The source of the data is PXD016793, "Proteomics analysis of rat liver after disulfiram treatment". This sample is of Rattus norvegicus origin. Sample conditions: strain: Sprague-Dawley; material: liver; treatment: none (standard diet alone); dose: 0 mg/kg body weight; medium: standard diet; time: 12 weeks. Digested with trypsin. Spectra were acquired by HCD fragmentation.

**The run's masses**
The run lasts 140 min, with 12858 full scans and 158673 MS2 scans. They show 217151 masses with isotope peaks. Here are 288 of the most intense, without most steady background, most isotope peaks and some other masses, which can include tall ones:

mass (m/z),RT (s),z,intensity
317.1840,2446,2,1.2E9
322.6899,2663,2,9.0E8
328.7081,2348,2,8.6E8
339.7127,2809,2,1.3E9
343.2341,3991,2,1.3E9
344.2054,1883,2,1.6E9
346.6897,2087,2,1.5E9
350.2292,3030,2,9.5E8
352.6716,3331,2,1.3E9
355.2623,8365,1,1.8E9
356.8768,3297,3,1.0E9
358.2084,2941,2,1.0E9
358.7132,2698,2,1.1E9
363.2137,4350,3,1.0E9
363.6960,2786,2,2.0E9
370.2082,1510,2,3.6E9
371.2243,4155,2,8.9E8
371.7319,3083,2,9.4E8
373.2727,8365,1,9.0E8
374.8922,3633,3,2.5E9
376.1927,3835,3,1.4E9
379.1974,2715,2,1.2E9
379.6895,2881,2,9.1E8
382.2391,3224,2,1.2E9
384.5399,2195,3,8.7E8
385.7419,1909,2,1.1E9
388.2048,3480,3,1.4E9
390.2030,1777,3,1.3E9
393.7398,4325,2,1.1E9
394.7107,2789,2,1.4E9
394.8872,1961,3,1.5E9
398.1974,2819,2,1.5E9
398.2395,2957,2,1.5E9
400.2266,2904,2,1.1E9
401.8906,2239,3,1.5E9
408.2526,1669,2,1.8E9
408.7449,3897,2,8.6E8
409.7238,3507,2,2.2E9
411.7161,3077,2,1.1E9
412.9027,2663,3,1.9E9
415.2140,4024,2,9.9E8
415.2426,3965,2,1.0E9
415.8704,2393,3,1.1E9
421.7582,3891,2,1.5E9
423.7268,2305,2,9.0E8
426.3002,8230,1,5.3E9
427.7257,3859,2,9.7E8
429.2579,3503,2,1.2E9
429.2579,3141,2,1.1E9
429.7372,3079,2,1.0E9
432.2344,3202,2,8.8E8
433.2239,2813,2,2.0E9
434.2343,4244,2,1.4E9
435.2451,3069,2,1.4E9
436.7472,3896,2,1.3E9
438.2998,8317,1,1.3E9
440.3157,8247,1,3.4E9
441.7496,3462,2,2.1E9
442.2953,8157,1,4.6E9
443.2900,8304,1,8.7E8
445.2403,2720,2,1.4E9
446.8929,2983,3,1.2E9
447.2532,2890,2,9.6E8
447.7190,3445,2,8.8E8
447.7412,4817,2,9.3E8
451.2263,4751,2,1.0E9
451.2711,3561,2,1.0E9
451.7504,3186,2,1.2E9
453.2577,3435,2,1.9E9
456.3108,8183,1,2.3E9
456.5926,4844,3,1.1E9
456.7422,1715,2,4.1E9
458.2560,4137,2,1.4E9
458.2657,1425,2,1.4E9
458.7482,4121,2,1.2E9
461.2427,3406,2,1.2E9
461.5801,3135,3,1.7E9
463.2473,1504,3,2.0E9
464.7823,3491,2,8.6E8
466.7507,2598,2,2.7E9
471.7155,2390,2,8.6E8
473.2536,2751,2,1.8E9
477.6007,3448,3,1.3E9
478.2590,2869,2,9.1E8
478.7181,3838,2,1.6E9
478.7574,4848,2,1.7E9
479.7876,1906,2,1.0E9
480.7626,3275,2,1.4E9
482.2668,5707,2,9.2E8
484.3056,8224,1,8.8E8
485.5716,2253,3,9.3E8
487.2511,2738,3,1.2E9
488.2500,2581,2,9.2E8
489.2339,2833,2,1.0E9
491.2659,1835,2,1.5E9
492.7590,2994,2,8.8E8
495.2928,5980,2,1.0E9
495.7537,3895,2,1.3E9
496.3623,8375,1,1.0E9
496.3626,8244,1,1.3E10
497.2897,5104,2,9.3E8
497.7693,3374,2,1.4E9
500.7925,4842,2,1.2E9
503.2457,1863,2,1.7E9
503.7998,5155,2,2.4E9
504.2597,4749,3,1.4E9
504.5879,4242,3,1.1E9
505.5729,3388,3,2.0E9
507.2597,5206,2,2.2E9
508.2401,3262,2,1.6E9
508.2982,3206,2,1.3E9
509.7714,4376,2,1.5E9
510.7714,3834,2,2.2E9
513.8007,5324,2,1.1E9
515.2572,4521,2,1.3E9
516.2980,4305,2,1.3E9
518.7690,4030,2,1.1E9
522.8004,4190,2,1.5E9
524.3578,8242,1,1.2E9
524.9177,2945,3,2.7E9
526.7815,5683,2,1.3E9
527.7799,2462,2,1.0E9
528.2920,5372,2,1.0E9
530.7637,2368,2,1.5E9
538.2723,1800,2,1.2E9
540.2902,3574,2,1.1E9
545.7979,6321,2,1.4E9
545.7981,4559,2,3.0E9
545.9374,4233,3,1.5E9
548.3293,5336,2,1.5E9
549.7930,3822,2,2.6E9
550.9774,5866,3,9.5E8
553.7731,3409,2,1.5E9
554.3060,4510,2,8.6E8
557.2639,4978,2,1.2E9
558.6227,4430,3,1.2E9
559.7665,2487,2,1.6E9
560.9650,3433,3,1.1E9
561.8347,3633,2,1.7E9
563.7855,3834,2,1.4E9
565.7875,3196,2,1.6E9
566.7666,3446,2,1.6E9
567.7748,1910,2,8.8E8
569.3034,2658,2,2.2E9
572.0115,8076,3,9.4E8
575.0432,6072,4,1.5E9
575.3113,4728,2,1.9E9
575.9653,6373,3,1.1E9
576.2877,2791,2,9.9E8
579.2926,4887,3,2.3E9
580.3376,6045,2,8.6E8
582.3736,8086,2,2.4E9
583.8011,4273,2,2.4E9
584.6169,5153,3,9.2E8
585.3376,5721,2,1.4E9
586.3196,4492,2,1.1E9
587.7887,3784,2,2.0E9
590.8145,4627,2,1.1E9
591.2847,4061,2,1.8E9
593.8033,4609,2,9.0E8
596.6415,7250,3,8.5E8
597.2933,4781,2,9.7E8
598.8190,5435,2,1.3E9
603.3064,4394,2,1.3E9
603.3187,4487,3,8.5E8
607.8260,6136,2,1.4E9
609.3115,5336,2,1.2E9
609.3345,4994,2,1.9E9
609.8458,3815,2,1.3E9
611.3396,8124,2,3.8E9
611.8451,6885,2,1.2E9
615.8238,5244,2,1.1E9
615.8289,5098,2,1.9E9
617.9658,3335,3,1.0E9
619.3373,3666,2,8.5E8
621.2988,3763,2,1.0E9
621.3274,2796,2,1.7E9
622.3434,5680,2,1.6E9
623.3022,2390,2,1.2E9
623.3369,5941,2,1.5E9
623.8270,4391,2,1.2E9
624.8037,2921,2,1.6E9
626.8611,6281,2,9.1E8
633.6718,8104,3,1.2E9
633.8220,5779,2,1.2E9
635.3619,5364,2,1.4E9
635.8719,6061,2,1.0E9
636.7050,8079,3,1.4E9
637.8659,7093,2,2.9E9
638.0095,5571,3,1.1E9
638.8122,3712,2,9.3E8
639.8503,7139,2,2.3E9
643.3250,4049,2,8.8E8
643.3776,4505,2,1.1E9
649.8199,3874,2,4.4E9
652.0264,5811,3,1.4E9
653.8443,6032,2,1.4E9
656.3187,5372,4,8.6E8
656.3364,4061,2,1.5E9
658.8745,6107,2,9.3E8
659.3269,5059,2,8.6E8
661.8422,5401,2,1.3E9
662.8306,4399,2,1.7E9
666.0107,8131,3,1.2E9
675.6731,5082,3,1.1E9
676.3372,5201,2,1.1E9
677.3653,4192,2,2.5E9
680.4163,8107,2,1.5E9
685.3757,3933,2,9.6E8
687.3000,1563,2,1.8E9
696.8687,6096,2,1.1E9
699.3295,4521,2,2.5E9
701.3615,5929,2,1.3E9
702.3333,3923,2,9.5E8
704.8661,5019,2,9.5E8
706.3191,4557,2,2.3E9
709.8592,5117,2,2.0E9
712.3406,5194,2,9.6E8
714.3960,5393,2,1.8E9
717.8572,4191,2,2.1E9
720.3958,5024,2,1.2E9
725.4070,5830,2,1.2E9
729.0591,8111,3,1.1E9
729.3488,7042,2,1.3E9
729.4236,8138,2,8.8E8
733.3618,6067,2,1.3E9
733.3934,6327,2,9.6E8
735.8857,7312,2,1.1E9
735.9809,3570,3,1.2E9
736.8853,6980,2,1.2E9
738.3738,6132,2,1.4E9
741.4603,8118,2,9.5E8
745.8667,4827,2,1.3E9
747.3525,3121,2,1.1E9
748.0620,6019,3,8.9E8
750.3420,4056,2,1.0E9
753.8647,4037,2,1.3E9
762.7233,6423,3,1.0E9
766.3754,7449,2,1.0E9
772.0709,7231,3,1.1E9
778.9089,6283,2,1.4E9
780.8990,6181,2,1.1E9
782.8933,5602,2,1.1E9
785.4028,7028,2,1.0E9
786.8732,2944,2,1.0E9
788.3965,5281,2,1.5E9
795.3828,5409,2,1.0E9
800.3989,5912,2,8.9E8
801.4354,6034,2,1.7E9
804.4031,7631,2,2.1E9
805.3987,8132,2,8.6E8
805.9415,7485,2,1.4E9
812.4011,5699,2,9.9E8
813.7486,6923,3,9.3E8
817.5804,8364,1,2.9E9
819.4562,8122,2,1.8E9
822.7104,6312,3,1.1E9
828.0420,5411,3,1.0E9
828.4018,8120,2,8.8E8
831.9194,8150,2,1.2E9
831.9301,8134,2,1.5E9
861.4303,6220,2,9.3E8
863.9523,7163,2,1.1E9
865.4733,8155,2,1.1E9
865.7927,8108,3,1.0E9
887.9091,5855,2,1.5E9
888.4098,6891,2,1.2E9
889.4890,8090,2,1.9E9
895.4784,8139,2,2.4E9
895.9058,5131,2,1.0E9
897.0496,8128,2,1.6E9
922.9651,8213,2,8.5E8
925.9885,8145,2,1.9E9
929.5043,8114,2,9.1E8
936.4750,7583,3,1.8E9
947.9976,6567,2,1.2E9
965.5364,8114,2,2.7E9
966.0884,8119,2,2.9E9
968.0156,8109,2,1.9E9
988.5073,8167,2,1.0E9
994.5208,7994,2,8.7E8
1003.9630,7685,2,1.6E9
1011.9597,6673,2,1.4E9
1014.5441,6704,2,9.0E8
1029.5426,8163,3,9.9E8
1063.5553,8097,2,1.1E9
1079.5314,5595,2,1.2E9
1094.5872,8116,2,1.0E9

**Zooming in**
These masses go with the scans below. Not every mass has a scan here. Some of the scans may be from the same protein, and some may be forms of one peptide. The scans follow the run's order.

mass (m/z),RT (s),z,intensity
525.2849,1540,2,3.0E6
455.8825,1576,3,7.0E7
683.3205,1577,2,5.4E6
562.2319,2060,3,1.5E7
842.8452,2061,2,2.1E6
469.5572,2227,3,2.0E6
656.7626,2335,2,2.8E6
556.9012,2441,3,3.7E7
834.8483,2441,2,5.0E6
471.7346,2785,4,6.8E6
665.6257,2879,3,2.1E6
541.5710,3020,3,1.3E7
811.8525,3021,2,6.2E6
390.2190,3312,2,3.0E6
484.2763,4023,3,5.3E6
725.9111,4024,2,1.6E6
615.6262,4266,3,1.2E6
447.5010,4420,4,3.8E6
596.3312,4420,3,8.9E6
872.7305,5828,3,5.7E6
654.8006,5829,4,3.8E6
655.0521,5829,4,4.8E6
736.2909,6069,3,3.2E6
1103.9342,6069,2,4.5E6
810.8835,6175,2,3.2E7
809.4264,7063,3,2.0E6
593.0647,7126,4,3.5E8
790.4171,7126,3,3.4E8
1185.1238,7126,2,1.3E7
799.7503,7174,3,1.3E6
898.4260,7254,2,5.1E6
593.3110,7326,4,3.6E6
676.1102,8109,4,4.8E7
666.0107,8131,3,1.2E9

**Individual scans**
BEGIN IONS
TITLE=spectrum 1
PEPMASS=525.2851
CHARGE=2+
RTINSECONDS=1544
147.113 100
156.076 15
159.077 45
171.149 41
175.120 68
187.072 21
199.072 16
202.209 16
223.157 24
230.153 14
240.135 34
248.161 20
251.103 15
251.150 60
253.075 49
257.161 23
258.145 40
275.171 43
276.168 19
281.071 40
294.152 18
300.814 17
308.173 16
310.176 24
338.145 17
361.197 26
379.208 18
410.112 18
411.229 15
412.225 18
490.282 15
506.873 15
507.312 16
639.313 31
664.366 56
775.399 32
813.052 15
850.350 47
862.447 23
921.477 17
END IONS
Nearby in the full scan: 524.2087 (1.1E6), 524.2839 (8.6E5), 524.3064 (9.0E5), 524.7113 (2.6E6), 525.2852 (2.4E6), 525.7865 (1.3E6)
Top candidate: KEQPGVYTK 99%
Source protein: Plasma kallikrein (Klkb1, P14272)
Marked peaks: {"y1": 147.113, "a2": 230.153, "b2-H2O": 240.135, "y2": 248.161, "b2": 258.145, "y3": 411.229, "y6": 664.366, "y7-NH3": 775.399, "y8": 921.477}

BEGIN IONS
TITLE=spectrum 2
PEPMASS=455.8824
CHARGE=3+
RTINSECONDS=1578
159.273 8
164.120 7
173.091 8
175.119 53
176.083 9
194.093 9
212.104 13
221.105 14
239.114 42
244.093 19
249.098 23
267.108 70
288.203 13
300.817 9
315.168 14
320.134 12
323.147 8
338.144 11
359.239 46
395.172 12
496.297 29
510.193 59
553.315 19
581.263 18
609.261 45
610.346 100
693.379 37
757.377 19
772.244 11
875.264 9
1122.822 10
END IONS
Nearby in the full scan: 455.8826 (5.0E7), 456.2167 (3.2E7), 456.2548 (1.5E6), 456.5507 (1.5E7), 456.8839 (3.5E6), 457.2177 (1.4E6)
Top candidate: HEAGDVM(ox)GGHAIR 99%
Source protein: Cathepsin B (Ctsb, P00787)
Marked peaks: {"y1": 175.119, "a2": 239.114, "internal-AGD": 244.093, "b2-H2O": 249.098, "b2": 267.108, "y2": 288.203, "b3-H2O": 320.134, "internal-GGHA": 323.147, "b3": 338.144, "y3": 359.239, "b4": 395.172, "y4": 496.297, "b5": 510.193, "y5": 553.315, "a6": 581.263, "b6": 609.261, "y6": 610.346, "y7-CH4SO": 693.379, "y7": 757.377}

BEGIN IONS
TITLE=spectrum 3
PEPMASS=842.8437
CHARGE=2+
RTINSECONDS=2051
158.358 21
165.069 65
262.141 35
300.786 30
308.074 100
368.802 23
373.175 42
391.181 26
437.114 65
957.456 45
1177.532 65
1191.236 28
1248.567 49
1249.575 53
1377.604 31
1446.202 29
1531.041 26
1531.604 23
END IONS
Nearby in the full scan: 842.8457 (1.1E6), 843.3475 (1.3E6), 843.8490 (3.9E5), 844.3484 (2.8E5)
Top candidate: M(ox)C(cam)EAGYSTSYKEDK 90%
Source protein: Cathepsin B (Ctsb, P00787)
Marked peaks: {"y2": 262.141, "b2": 308.074, "y3-H2O": 373.175, "y3": 391.181, "b3": 437.114, "y8": 957.456, "y10": 1177.532, "y11": 1248.567, "y11 13C": 1249.575, "y12": 1377.604}

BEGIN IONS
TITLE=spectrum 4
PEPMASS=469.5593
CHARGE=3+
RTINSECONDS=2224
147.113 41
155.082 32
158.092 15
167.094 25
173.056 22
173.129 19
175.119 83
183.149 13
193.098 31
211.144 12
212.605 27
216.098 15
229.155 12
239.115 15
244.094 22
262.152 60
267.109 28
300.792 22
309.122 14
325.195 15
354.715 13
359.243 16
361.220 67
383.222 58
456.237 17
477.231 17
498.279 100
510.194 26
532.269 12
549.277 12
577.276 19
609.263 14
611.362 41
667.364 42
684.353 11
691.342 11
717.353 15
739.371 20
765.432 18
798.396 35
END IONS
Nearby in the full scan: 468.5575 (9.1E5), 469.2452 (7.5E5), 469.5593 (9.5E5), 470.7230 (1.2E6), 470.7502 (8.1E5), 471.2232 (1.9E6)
Relative to scan 2, this peptide measures about 41.03 Da heavier. The peaks in common include that scan's b2, b5, b6, y1 and y3. Moved by the same mass: that scan's y7 to 798.396.
Top candidate: HEAGDVMGGH(cam)AIR 70%
Source protein: Cathepsin B (Ctsb, P00787), if the peptide is right
Marked peaks: {"y1-NH3": 158.092, "y1": 175.119, "a2": 239.115, "internal-AGD": 244.094, "b2": 267.109, "y3": 359.243, "b5": 510.194, "b6": 609.263, "y6": 667.364, "y7": 798.396}

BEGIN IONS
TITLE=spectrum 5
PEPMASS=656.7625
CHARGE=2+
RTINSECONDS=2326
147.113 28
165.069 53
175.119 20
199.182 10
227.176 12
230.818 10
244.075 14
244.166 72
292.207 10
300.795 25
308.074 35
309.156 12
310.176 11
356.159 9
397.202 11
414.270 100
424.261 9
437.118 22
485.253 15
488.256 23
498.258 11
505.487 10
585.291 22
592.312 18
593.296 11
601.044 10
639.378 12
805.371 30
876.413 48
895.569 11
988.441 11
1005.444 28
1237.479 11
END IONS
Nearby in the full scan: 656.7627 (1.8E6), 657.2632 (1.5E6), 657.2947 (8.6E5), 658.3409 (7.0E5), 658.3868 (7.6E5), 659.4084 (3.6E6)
Compared with scan 3, this peptide measures about 372.16 Da lighter. Recurring here: that scan's b2 and b3. Shifted by that mass: that scan's y8 to 585.291 (y5 here), y10 to 805.371 (y7 here), y11 to 876.413 (y8 here), y12 to 1005.444 (y9 here).
Top candidate: M(ox)C(cam)EAGYSTSYK 99%
Source protein: Cathepsin B (Ctsb, P00787)
Marked peaks: {"y1": 147.113, "b2-CH4SO": 244.075, "b2": 308.074, "y2": 310.176, "b3": 437.118, "y4": 498.258, "y5": 585.291, "y7": 805.371, "y8": 876.413, "y9-NH3": 988.441, "y9": 1005.444}

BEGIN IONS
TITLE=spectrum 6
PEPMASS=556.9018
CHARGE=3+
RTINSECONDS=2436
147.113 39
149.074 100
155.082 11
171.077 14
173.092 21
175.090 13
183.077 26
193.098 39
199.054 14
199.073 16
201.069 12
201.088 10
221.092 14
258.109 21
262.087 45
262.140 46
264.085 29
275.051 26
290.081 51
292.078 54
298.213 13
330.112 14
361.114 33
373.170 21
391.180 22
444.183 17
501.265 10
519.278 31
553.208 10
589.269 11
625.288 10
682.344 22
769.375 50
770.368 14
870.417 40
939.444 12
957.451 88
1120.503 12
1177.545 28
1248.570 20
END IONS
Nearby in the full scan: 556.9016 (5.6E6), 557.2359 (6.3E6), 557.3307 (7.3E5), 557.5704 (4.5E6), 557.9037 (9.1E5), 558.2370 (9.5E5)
Compared with scan 3, the neutral mass is about 15.99 Da lighter. The peaks in common include that scan's y2, y3, y8, y10 and y11. Moved by the same mass: scan 3's b2 to 292.078.
Top candidate: MC(cam)EAGYSTSYKEDK 99%
Source protein: Cathepsin B (Ctsb, P00787)
Marked peaks: {"y1": 147.113, "internal-EA-CO": 173.092, "internal-EA-H2O": 183.077, "internal-GY-CO": 193.098, "internal-EA": 201.088, "internal-GY": 221.092, "internal-EAG": 258.109, "internal-C(cam)E-CO": 262.087, "y2": 262.140, "a2": 264.085, "internal-C(cam)E": 290.081, "b2": 292.078, "internal-C(cam)EA": 361.114, "y3-H2O": 373.170, "y3": 391.180, "y4-H2O": 501.265, "y4": 519.278, "y10^2": 589.269, "y5": 682.344, "y6": 769.375, "y7": 870.417, "y8-H2O": 939.444, "y8": 957.451, "y9": 1120.503, "y10": 1177.545, "y11": 1248.570}

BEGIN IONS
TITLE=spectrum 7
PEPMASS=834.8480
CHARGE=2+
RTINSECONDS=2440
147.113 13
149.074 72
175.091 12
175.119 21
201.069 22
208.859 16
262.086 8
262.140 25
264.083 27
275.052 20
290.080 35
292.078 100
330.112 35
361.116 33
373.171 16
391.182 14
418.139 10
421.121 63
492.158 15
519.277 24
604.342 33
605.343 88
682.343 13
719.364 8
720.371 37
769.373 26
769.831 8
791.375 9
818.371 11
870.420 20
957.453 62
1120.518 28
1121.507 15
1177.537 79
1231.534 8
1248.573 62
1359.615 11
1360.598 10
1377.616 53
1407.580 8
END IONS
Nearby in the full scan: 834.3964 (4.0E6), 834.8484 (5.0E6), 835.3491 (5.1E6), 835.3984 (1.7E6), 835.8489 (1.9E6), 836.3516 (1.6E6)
The same neutral mass as scan 6, at another charge and at about the same time. The peaks in common include scan 6's y4, y5, y6, y7, y8, y9, y10 and y11.
Top candidate: MC(cam)EAGYSTSYKEDK 99%
Source protein: Cathepsin B (Ctsb, P00787)
Marked peaks: {"y1": 147.113, "internal-C(cam)E-CO": 262.086, "y2": 262.140, "a2": 264.083, "internal-C(cam)E": 290.080, "b2": 292.078, "internal-C(cam)EA": 361.116, "y3-H2O": 373.171, "y3": 391.182, "internal-C(cam)EAG": 418.139, "b3": 421.121, "b4": 492.158, "y4": 519.277, "y5": 682.343, "y6": 769.373, "y7": 870.420, "y8": 957.453, "y9": 1120.518, "y10": 1177.537, "y11": 1248.573, "y12-H2O": 1359.615, "y12-NH3": 1360.598, "y12": 1377.616}

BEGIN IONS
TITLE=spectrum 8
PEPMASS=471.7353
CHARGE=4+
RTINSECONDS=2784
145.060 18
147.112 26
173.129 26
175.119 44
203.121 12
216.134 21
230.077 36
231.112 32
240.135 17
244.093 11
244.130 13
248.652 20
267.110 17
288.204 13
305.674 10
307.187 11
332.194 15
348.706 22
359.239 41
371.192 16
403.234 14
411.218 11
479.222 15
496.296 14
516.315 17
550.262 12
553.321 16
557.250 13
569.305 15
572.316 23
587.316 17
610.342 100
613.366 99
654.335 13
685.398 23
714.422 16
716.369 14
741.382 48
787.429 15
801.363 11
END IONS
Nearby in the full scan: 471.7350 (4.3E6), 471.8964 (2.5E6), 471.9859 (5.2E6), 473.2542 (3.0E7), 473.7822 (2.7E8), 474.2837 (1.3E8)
Against scan 2, this peptide measures about 518.29 Da heavier. Shared peaks include that scan's y1, y2, y3, y4, y5 and y6.
Top candidate: SGVYKHEAGDVMGGHAIR 99%
Source protein: Cathepsin B (Ctsb, P00787)
Marked peaks: {"b2": 145.060, "y1": 175.119, "a3": 216.134, "internal-AGD": 244.093, "b3": 244.130, "y4^2": 248.652, "internal-HE": 267.110, "y2": 288.204, "y6^2": 305.674, "y3": 359.239, "y7^2": 371.192, "y4": 496.296, "y5": 553.321, "y6": 610.342, "b6-H2O": 654.335, "y7": 741.382}

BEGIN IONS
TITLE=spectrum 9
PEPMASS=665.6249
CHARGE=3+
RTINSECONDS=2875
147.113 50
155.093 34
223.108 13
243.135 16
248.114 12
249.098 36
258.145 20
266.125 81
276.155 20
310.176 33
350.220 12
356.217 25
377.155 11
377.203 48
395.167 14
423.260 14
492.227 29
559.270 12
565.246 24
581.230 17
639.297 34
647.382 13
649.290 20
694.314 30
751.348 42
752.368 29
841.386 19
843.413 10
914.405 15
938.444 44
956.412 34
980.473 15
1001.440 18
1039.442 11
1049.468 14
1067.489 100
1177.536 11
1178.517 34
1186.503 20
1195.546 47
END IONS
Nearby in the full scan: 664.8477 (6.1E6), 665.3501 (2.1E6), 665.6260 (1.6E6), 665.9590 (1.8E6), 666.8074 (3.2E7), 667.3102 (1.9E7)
Top candidate: EDKHYGYTSYSVSDSEK 90%
Source protein: Cathepsin B (Ctsb, P00787)
Marked peaks: {"y1": 147.113, "y2-H2O": 258.145, "y2": 276.155, "y5": 565.246, "y7": 751.348, "y8": 914.405, "y9": 1001.440}

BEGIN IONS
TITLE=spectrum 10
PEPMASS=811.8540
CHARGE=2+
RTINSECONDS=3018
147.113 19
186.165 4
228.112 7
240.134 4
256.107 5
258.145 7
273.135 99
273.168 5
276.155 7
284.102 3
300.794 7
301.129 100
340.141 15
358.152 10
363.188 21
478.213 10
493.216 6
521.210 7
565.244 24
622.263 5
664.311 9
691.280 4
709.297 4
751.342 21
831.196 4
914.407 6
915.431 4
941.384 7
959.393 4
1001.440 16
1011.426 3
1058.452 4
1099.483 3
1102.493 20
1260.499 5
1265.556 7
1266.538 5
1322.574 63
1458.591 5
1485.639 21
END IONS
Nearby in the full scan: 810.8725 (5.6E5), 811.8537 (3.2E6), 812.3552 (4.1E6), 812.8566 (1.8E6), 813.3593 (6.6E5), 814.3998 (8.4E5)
Against scan 9, the neutral mass is about 372.16 Da lighter. Recurring here: scan 9's y1, y2, y5, y7, y8 and y9.
Top candidate: HYGYTSYSVSDSEK 99%
Source protein: Cathepsin B (Ctsb, P00787)
Marked peaks: {"y1": 147.113, "y2-H2O": 258.145, "a2": 273.135, "y2": 276.155, "b2": 301.129, "b3-H2O": 340.141, "b3": 358.152, "y3": 363.188, "y4": 478.213, "a4": 493.216, "b4": 521.210, "y5": 565.244, "b5": 622.263, "y6": 664.311, "b6-H2O": 691.280, "b6": 709.297, "y7": 751.342, "y8": 914.407, "b8-H2O": 941.384, "b8": 959.393, "y9": 1001.440, "b9": 1058.452, "y10": 1102.493, "b11": 1260.499, "y11": 1265.556, "y12": 1322.574, "b13-H2O": 1458.591, "y13": 1485.639}

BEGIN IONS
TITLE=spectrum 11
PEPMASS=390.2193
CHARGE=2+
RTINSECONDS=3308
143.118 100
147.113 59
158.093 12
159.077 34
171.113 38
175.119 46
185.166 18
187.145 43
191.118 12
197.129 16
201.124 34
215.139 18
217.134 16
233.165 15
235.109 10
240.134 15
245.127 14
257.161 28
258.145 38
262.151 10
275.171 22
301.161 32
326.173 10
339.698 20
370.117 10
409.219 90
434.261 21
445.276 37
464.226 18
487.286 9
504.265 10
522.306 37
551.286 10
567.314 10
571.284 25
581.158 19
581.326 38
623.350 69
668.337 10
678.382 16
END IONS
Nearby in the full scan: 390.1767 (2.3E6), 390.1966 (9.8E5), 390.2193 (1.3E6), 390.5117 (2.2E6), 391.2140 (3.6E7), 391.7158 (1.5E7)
Top candidate: TPFSSIK 80%
Source protein: Plasma kallikrein (Klkb1, P14272), if the peptide is right
Marked peaks: {"y1": 147.113, "a2": 171.113, "y6^2": 339.698, "y4": 434.261, "y5": 581.326, "y6": 678.382}

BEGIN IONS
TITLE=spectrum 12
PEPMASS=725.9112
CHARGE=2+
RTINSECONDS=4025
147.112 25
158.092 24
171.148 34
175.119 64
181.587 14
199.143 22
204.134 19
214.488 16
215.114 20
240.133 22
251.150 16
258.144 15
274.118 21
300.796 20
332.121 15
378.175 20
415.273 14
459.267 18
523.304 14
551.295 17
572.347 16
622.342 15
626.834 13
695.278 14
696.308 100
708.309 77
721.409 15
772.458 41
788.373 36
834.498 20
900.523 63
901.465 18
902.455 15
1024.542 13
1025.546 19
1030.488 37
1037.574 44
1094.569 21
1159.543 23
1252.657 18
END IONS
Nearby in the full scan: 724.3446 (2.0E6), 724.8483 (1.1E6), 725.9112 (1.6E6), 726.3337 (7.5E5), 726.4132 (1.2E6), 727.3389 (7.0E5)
Top candidate: VVSQHQSLLGNIR 99%
Source protein: ATP synthase F(1) complex subunit alpha, mitochondrial (Atp5f1a, P15999)
Marked peaks: {"y1-NH3": 158.092, "a2": 171.148, "y1": 175.119, "b2": 199.143, "y4": 459.267, "b5": 551.295, "y5": 572.347, "y11^2": 626.834, "y7": 772.458, "y8": 900.523, "y9": 1037.574, "y11": 1252.657}

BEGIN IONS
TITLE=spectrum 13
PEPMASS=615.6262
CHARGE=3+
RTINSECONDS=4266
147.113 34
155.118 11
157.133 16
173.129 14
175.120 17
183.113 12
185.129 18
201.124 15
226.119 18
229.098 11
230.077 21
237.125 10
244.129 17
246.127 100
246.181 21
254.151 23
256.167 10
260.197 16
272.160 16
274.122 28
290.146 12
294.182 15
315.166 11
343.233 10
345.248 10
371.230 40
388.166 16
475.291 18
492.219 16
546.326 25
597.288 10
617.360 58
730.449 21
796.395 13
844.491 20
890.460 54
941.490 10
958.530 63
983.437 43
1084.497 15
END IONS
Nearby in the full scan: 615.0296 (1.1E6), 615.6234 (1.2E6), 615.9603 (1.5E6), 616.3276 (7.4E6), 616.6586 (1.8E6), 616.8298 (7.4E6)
Top candidate: GGDLAAIYTPDAQHC(cam)QK 90%
Source protein: Plasma kallikrein (Klkb1, P14272)
Marked peaks: {"y1": 147.113, "b3": 230.077, "y8^2": 492.219, "y8": 983.437}

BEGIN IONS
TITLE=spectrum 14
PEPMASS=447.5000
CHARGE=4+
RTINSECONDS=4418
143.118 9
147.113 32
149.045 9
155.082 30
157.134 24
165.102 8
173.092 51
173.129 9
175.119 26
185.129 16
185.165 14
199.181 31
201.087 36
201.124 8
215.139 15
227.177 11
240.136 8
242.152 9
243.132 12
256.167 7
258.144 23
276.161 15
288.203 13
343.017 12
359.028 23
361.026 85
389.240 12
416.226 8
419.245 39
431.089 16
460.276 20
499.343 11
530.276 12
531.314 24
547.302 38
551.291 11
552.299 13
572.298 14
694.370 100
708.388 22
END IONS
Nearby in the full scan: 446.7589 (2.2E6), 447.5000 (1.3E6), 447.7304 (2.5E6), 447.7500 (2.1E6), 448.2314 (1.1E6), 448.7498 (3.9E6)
Top candidate: LLETHIHNQGLAAIEK 90%
Source protein: Cullin-1 (Cul1, A0A8I5Y0H0)
Marked peaks: {"y1": 147.113, "a2": 199.181, "b2": 227.177, "internal-GLA": 242.152, "internal-LAA": 256.167, "y2-H2O": 258.144, "y2": 276.161, "y3": 389.240, "y4": 460.276, "y5": 531.314, "b10^2": 572.298}

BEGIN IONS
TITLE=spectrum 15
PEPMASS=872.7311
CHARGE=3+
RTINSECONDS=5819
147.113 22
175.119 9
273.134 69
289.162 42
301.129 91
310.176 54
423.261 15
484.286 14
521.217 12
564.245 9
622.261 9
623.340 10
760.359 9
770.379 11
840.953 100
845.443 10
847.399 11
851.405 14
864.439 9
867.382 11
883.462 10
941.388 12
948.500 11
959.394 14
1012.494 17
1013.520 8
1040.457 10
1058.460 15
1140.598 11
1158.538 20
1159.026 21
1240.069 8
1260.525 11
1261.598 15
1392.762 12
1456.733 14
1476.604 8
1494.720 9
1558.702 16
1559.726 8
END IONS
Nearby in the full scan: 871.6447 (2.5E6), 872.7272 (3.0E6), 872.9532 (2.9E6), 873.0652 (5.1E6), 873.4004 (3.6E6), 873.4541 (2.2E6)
Compared with scan 10, the neutral mass is about 993.48 Da heavier. The peaks in common include scan 10's b2, b4, b5, b8, b9, b11 and y1.
Top candidate: HYGYTSYSVSDSEKEIM(ox)AEIYK 99%
Source protein: Cathepsin B (Ctsb, P00787)
Marked peaks: {"y1": 147.113, "a2": 273.134, "b2": 301.129, "y2": 310.176, "y3": 423.261, "b4": 521.217, "b10-H2O^2": 564.245, "b5": 622.261, "y5": 623.340, "y6": 770.379, "parent-CH4SO^3": 851.405, "b15^2": 867.382, "y7": 883.462, "b8-H2O": 941.388, "y8-CH4SO": 948.500, "b8": 959.394, "y8": 1012.494, "b9-H2O": 1040.457, "b9": 1058.460, "y9": 1140.598, "y20^2": 1158.538, "y21^2": 1240.069, "b11": 1260.525, "b13": 1476.604}

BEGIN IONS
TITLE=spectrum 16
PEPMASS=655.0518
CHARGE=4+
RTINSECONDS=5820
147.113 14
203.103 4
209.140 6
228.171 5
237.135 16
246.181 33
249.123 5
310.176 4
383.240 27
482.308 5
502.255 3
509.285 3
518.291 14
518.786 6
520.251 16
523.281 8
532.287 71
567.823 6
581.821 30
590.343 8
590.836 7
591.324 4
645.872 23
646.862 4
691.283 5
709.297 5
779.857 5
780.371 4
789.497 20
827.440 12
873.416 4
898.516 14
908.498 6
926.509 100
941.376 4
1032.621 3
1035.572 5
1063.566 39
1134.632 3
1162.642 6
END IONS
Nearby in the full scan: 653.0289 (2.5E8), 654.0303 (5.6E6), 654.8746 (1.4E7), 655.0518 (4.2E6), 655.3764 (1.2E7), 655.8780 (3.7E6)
Top candidate: HYGYTSYSVSDSEKEIM(ox)AEIYK at M+1 60%
Source protein: Cathepsin B (Ctsb, P00787), if the peptide is right
Marked peaks: {"y1": 147.113, "y2": 310.176, "y13^3": 520.251, "b6-H2O": 691.283, "b6": 709.297, "y13^2": 779.857, "b8-H2O": 941.376}

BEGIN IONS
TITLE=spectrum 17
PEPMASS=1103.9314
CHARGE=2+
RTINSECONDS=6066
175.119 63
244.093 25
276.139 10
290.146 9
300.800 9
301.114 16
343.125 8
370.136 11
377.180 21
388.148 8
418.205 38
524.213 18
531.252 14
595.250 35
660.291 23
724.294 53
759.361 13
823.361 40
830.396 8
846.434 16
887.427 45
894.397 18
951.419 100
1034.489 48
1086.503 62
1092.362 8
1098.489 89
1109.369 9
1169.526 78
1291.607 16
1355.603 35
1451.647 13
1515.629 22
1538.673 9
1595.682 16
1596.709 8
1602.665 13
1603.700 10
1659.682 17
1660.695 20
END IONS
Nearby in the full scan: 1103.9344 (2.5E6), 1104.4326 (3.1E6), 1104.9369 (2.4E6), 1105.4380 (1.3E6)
Top candidate: DQGSC(cam)GSC(cam)WAFGAVEAM(ox)SDR 99%
Source protein: Cathepsin B (Ctsb, P00787)
Marked peaks: {"y1": 175.119, "b2": 244.093, "y2": 290.146, "b3": 301.114, "b4-H2O": 370.136, "y3": 377.180, "b4": 388.148, "y4": 524.213, "y5-CH4SO": 531.252, "y5": 595.250, "y6-CH4SO": 660.291, "y6": 724.294, "y7-CH4SO": 759.361, "y7": 823.361, "y8-CH4SO": 830.396, "y9-CH4SO": 887.427, "y8": 894.397, "y9": 951.419, "y10-CH4SO": 1034.489, "y10": 1098.489, "b10": 1109.369, "y11": 1169.526, "y12-CH4SO": 1291.607, "y12": 1355.603, "y13": 1515.629, "y14-CH4SO": 1538.673, "y15-CH4SO": 1595.682, "y14": 1602.665, "y15": 1659.682, "y15 13C": 1660.695}

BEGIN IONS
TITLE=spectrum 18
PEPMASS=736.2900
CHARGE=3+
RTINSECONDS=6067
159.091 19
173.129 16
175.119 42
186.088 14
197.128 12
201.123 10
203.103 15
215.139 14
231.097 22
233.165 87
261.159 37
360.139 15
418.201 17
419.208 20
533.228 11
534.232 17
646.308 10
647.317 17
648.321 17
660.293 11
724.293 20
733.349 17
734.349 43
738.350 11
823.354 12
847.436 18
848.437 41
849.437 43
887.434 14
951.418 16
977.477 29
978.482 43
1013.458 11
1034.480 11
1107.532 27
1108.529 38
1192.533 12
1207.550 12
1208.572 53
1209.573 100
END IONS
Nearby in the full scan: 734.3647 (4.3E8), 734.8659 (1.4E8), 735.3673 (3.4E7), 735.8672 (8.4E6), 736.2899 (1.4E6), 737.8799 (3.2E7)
Same neutral mass as scan 17, in a different charge state and at about the same time. The peaks in common include that scan's y1, y6, y7 and y9.
Top candidate: DQGSC(cam)GSC(cam)WAFGAVEAM(ox)SDR 60%
Source protein: Cathepsin B (Ctsb, P00787), if the peptide is right
Marked peaks: {"immonium W": 159.091, "y1": 175.119, "y6-CH4SO": 660.293, "y6": 724.293, "y7": 823.354, "y9": 951.418}

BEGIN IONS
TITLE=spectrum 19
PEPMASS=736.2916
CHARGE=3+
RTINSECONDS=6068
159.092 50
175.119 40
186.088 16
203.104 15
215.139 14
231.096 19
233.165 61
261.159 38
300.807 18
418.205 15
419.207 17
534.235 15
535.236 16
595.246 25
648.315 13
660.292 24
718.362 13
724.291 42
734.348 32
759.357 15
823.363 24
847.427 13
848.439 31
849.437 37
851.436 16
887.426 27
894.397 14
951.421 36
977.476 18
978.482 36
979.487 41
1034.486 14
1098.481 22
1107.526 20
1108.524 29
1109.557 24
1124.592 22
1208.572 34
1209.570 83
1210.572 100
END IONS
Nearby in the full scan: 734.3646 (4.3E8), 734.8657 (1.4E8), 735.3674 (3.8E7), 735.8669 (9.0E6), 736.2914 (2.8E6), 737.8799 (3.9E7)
The same neutral mass as scan 17, at another charge and at about the same time. Recurring here: scan 17's y1, y5, y6, y7, y8, y9 and y10.
Top candidate: DQGSC(cam)GSC(cam)WAFGAVEAM(ox)SDR 90%
Source protein: Cathepsin B (Ctsb, P00787)
Marked peaks: {"immonium W": 159.092, "y1": 175.119, "y5": 595.246, "y6-CH4SO": 660.292, "y6": 724.291, "y7-CH4SO": 759.357, "y7": 823.363, "y8": 894.397, "y9": 951.421, "y10-CH4SO": 1034.486, "y10": 1098.481}

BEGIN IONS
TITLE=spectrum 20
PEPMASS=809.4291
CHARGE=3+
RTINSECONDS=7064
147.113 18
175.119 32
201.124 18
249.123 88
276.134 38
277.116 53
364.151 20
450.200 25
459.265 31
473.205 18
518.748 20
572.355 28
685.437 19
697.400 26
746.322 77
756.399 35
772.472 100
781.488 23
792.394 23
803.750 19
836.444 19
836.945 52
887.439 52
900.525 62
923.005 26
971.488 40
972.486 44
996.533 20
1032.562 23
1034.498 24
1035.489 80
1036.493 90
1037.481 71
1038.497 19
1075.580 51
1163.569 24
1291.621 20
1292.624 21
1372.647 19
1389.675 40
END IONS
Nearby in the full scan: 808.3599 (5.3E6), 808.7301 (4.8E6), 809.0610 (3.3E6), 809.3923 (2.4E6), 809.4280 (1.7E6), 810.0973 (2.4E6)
Top candidate: FESAFLSH(cam)VVSQHQSLLGNIR 40% / FESAFLSHVVSQH(cam)QSLLGNIR 30%
The peaks do not settle the modification site.
Source protein: ATP synthase F(1) complex subunit alpha, mitochondrial (Atp5f1a, P15999), if the peptide is right
Marked peaks for the leading candidate: {"y1": 175.119, "internal-LS": 201.124, "a2": 249.123, "b2": 277.116, "b3": 364.151, "y4": 459.265, "y5": 572.355, "y6": 685.437, "y7": 772.472, "parent-NH3^3": 803.750, "y8": 900.525, "y16^2": 923.005, "y17^2": 996.533, "y19^2": 1075.580, "b12-NH3": 1372.647, "b12": 1389.675}

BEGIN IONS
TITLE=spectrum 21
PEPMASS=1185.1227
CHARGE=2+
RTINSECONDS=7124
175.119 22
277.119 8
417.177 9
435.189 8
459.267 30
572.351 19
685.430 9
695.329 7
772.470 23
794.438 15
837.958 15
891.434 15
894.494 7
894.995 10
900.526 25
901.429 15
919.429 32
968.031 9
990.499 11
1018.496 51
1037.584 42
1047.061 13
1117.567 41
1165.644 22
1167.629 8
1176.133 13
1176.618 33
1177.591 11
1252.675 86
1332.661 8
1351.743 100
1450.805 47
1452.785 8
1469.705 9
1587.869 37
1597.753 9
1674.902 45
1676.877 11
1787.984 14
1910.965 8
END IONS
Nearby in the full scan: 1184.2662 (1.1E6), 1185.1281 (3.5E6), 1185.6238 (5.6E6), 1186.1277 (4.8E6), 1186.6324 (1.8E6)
Relative to scan 12, this peptide measures about 918.42 Da heavier. Recurring here: that scan's y1, y4, y5, y7, y8, y9 and y11. Shifted by that mass: scan 12's b2 to 1117.567 (b10 here), b5 to 1469.705 (b13 here).
Top candidate: FESAFLSHVVSQHQSLLGNIR 99%
Source protein: ATP synthase F(1) complex subunit alpha, mitochondrial (Atp5f1a, P15999)
Marked peaks: {"y1": 175.119, "b2": 277.119, "b4-H2O": 417.177, "b4": 435.189, "y4": 459.267, "y5": 572.351, "y6": 685.430, "y7": 772.470, "y14^2": 794.438, "y15^2": 837.958, "a8": 891.434, "y16^2": 894.494, "y16^2 13C": 894.995, "y8": 900.526, "b8-H2O": 901.429, "b8": 919.429, "y17^2": 968.031, "a9": 990.499, "b9": 1018.496, "y9": 1037.584, "y19^2": 1047.061, "b10": 1117.567, "y10": 1165.644, "parent-NH3^2": 1176.618, "y11": 1252.675, "b12": 1332.661, "y12": 1351.743, "y13": 1450.805, "b13": 1469.705, "y14": 1587.869, "y15": 1674.902, "y16": 1787.984, "b17": 1910.965}

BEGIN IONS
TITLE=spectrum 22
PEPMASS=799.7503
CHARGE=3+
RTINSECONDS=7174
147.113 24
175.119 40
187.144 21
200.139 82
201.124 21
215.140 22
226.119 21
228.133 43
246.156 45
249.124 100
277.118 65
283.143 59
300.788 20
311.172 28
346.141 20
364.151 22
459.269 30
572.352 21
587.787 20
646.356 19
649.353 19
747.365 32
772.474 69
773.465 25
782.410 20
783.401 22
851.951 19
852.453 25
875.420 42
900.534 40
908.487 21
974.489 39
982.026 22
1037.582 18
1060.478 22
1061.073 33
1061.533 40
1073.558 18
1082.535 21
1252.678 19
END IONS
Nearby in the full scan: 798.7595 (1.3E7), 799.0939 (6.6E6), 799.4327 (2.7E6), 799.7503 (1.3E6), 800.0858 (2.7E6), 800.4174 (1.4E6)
Against scan 21, the neutral mass is about 28.00 Da heavier. Recurring here: that scan's b2, y1, y4, y5, y7, y8, y9 and y11. Shifted by that mass, divided by the ion's charge: scan 21's y15^2 to 851.951, y16^2 to 908.487, y17^2 to 982.026, y19^2 to 1061.073.
Top candidate: FESAFLS(fo)HVVSQHQSLLGNIR 80%
Source protein: ATP synthase F(1) complex subunit alpha, mitochondrial (Atp5f1a, P15999), if the peptide is right
Marked peaks: {"y1": 175.119, "internal-NI-CO": 200.139, "internal-SL": 201.124, "internal-NI": 228.133, "a2": 249.124, "b2": 277.118, "b3-H2O": 346.141, "b3": 364.151, "y4": 459.269, "y5": 572.352, "y7": 772.474, "y15^2": 851.951, "y15^2 13C": 852.453, "y8": 900.534, "y16^2": 908.487, "y17^2": 982.026, "y9": 1037.582, "y19^2": 1061.073, "y11": 1252.678}

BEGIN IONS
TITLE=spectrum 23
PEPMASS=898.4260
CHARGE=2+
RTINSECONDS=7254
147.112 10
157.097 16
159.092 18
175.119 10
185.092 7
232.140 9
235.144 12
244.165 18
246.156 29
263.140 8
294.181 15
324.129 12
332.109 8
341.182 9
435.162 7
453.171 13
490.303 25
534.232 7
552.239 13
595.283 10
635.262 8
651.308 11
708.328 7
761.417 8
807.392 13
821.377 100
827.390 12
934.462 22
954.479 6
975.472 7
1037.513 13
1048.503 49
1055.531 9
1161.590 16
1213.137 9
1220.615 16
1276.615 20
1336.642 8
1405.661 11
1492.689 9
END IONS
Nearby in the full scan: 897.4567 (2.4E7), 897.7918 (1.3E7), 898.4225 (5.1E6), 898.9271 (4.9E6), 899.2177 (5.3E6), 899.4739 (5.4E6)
Top candidate: VGFSEDINLPESFDAR 99%
Source protein: Cathepsin B (Ctsb, P00787)
Marked peaks: {"b2": 157.097, "y1": 175.119, "y2": 246.156, "internal-SED": 332.109, "y5": 595.283, "b6": 635.262, "y7": 821.377, "y8": 934.462, "b9": 975.472, "y9": 1048.503, "y10": 1161.590, "y11": 1276.615, "y12": 1405.661, "y13": 1492.689}

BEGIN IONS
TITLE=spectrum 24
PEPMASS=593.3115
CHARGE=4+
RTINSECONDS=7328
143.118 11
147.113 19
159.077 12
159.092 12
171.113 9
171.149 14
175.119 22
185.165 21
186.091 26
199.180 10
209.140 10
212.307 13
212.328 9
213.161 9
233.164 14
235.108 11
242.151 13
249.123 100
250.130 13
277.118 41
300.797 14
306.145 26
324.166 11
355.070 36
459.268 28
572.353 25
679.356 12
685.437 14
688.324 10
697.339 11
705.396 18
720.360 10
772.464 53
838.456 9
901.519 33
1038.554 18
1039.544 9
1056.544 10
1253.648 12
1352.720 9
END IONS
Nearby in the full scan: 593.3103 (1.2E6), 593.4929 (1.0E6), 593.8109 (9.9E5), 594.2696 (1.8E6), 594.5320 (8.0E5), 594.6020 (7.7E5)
Against scan 21, the neutral mass is about 0.99 Da heavier. Shared peaks include that scan's b2, y1, y4, y5, y6 and y7. Moved by the same mass, divided by the ion's charge: that scan's y8 to 901.519, y9 to 1038.554, y11 to 1253.648, y12 to 1352.720, y15^2 to 838.456.
Top candidate: FESAFLSHVVSQHQ(deam)SLLGNIR 95%
Source protein: ATP synthase F(1) complex subunit alpha, mitochondrial (Atp5f1a, P15999)
Marked peaks: {"internal-LG-CO": 143.118, "internal-SA": 159.077, "internal-LG": 171.113, "y1": 175.119, "a2": 249.123, "b2": 277.118, "internal-SAF": 306.145, "internal-SHV": 324.166, "y4": 459.268, "y5": 572.353, "y6": 685.437, "y7": 772.464, "y15^2": 838.456, "y8": 901.519, "y9": 1038.554, "y11": 1253.648, "y12": 1352.720}

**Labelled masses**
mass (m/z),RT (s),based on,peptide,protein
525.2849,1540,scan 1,KEQPGVYTK,Klkb1
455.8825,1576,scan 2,HEAGDVM(ox)GGHAIR,Ctsb
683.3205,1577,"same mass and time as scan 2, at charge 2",HEAGDVM(ox)GGHAIR,Ctsb
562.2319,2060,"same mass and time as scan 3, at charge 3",M(ox)C(cam)EAGYSTSYKEDK,Ctsb
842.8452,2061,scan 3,M(ox)C(cam)EAGYSTSYKEDK,Ctsb
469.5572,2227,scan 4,HEAGDVMGGH(cam)AIR (uncertain),"Ctsb, if the peptide is right"
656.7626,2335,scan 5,M(ox)C(cam)EAGYSTSYK,Ctsb
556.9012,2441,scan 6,MC(cam)EAGYSTSYKEDK,Ctsb
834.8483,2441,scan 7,MC(cam)EAGYSTSYKEDK,Ctsb
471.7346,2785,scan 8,SGVYKHEAGDVMGGHAIR,Ctsb
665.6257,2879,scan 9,EDKHYGYTSYSVSDSEK,Ctsb
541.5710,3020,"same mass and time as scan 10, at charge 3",HYGYTSYSVSDSEK,Ctsb
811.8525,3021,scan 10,HYGYTSYSVSDSEK,Ctsb
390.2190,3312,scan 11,TPFSSIK (uncertain),"Klkb1, if the peptide is right"
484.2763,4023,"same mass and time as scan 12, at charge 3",VVSQHQSLLGNIR,Atp5f1a
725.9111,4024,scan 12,VVSQHQSLLGNIR,Atp5f1a
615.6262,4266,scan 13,GGDLAAIYTPDAQHC(cam)QK,Klkb1
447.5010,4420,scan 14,LLETHIHNQGLAAIEK,Cul1
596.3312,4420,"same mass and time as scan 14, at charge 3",LLETHIHNQGLAAIEK,Cul1
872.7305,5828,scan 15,HYGYTSYSVSDSEKEIM(ox)AEIYK,Ctsb
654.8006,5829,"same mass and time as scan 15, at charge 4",HYGYTSYSVSDSEKEIM(ox)AEIYK,Ctsb
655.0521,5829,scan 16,HYGYTSYSVSDSEKEIM(ox)AEIYK at M+1 (uncertain),"Ctsb, if the peptide is right"
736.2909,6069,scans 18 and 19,DQGSC(cam)GSC(cam)WAFGAVEAM(ox)SDR,Ctsb
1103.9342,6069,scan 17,DQGSC(cam)GSC(cam)WAFGAVEAM(ox)SDR,Ctsb
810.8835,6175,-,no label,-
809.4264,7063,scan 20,FESAFLSH(cam)VVSQHQSLLGNIR (only a guess),"Atp5f1a, if the peptide is right"
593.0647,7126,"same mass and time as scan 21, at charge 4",FESAFLSHVVSQHQSLLGNIR,Atp5f1a
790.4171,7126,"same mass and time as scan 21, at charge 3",FESAFLSHVVSQHQSLLGNIR,Atp5f1a
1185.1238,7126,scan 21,FESAFLSHVVSQHQSLLGNIR,Atp5f1a
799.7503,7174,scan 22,FESAFLS(fo)HVVSQHQSLLGNIR (uncertain),"Atp5f1a, if the peptide is right"
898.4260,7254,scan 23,VGFSEDINLPESFDAR,Ctsb
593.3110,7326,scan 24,FESAFLSHVVSQHQ(deam)SLLGNIR,Atp5f1a
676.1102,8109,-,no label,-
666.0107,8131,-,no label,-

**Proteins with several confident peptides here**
- Scans 1 and 13: 2 peptides of Plasma kallikrein (Klkb1, P14272). These scans cover residues 33-49 and 605-613 of its 638 residues. Scan 11 may belong here too.
- Scans 2, 3, 5, 6, 7, 8, 9, 10, 15, 17, 19 and 23: 9 peptides of Cathepsin B (Ctsb, P00787). These scans cover residues 72-87, 101-120, 210-245 and 264-281 of its 339 residues. Scans 4, 16 and 18 may belong here too.
- Scans 12, 21 and 24: 2 peptides of ATP synthase F(1) complex subunit alpha, mitochondrial (Atp5f1a, P15999). These scans cover residues 507-527 of its 553 residues. Scans 20 and 22 may belong here too.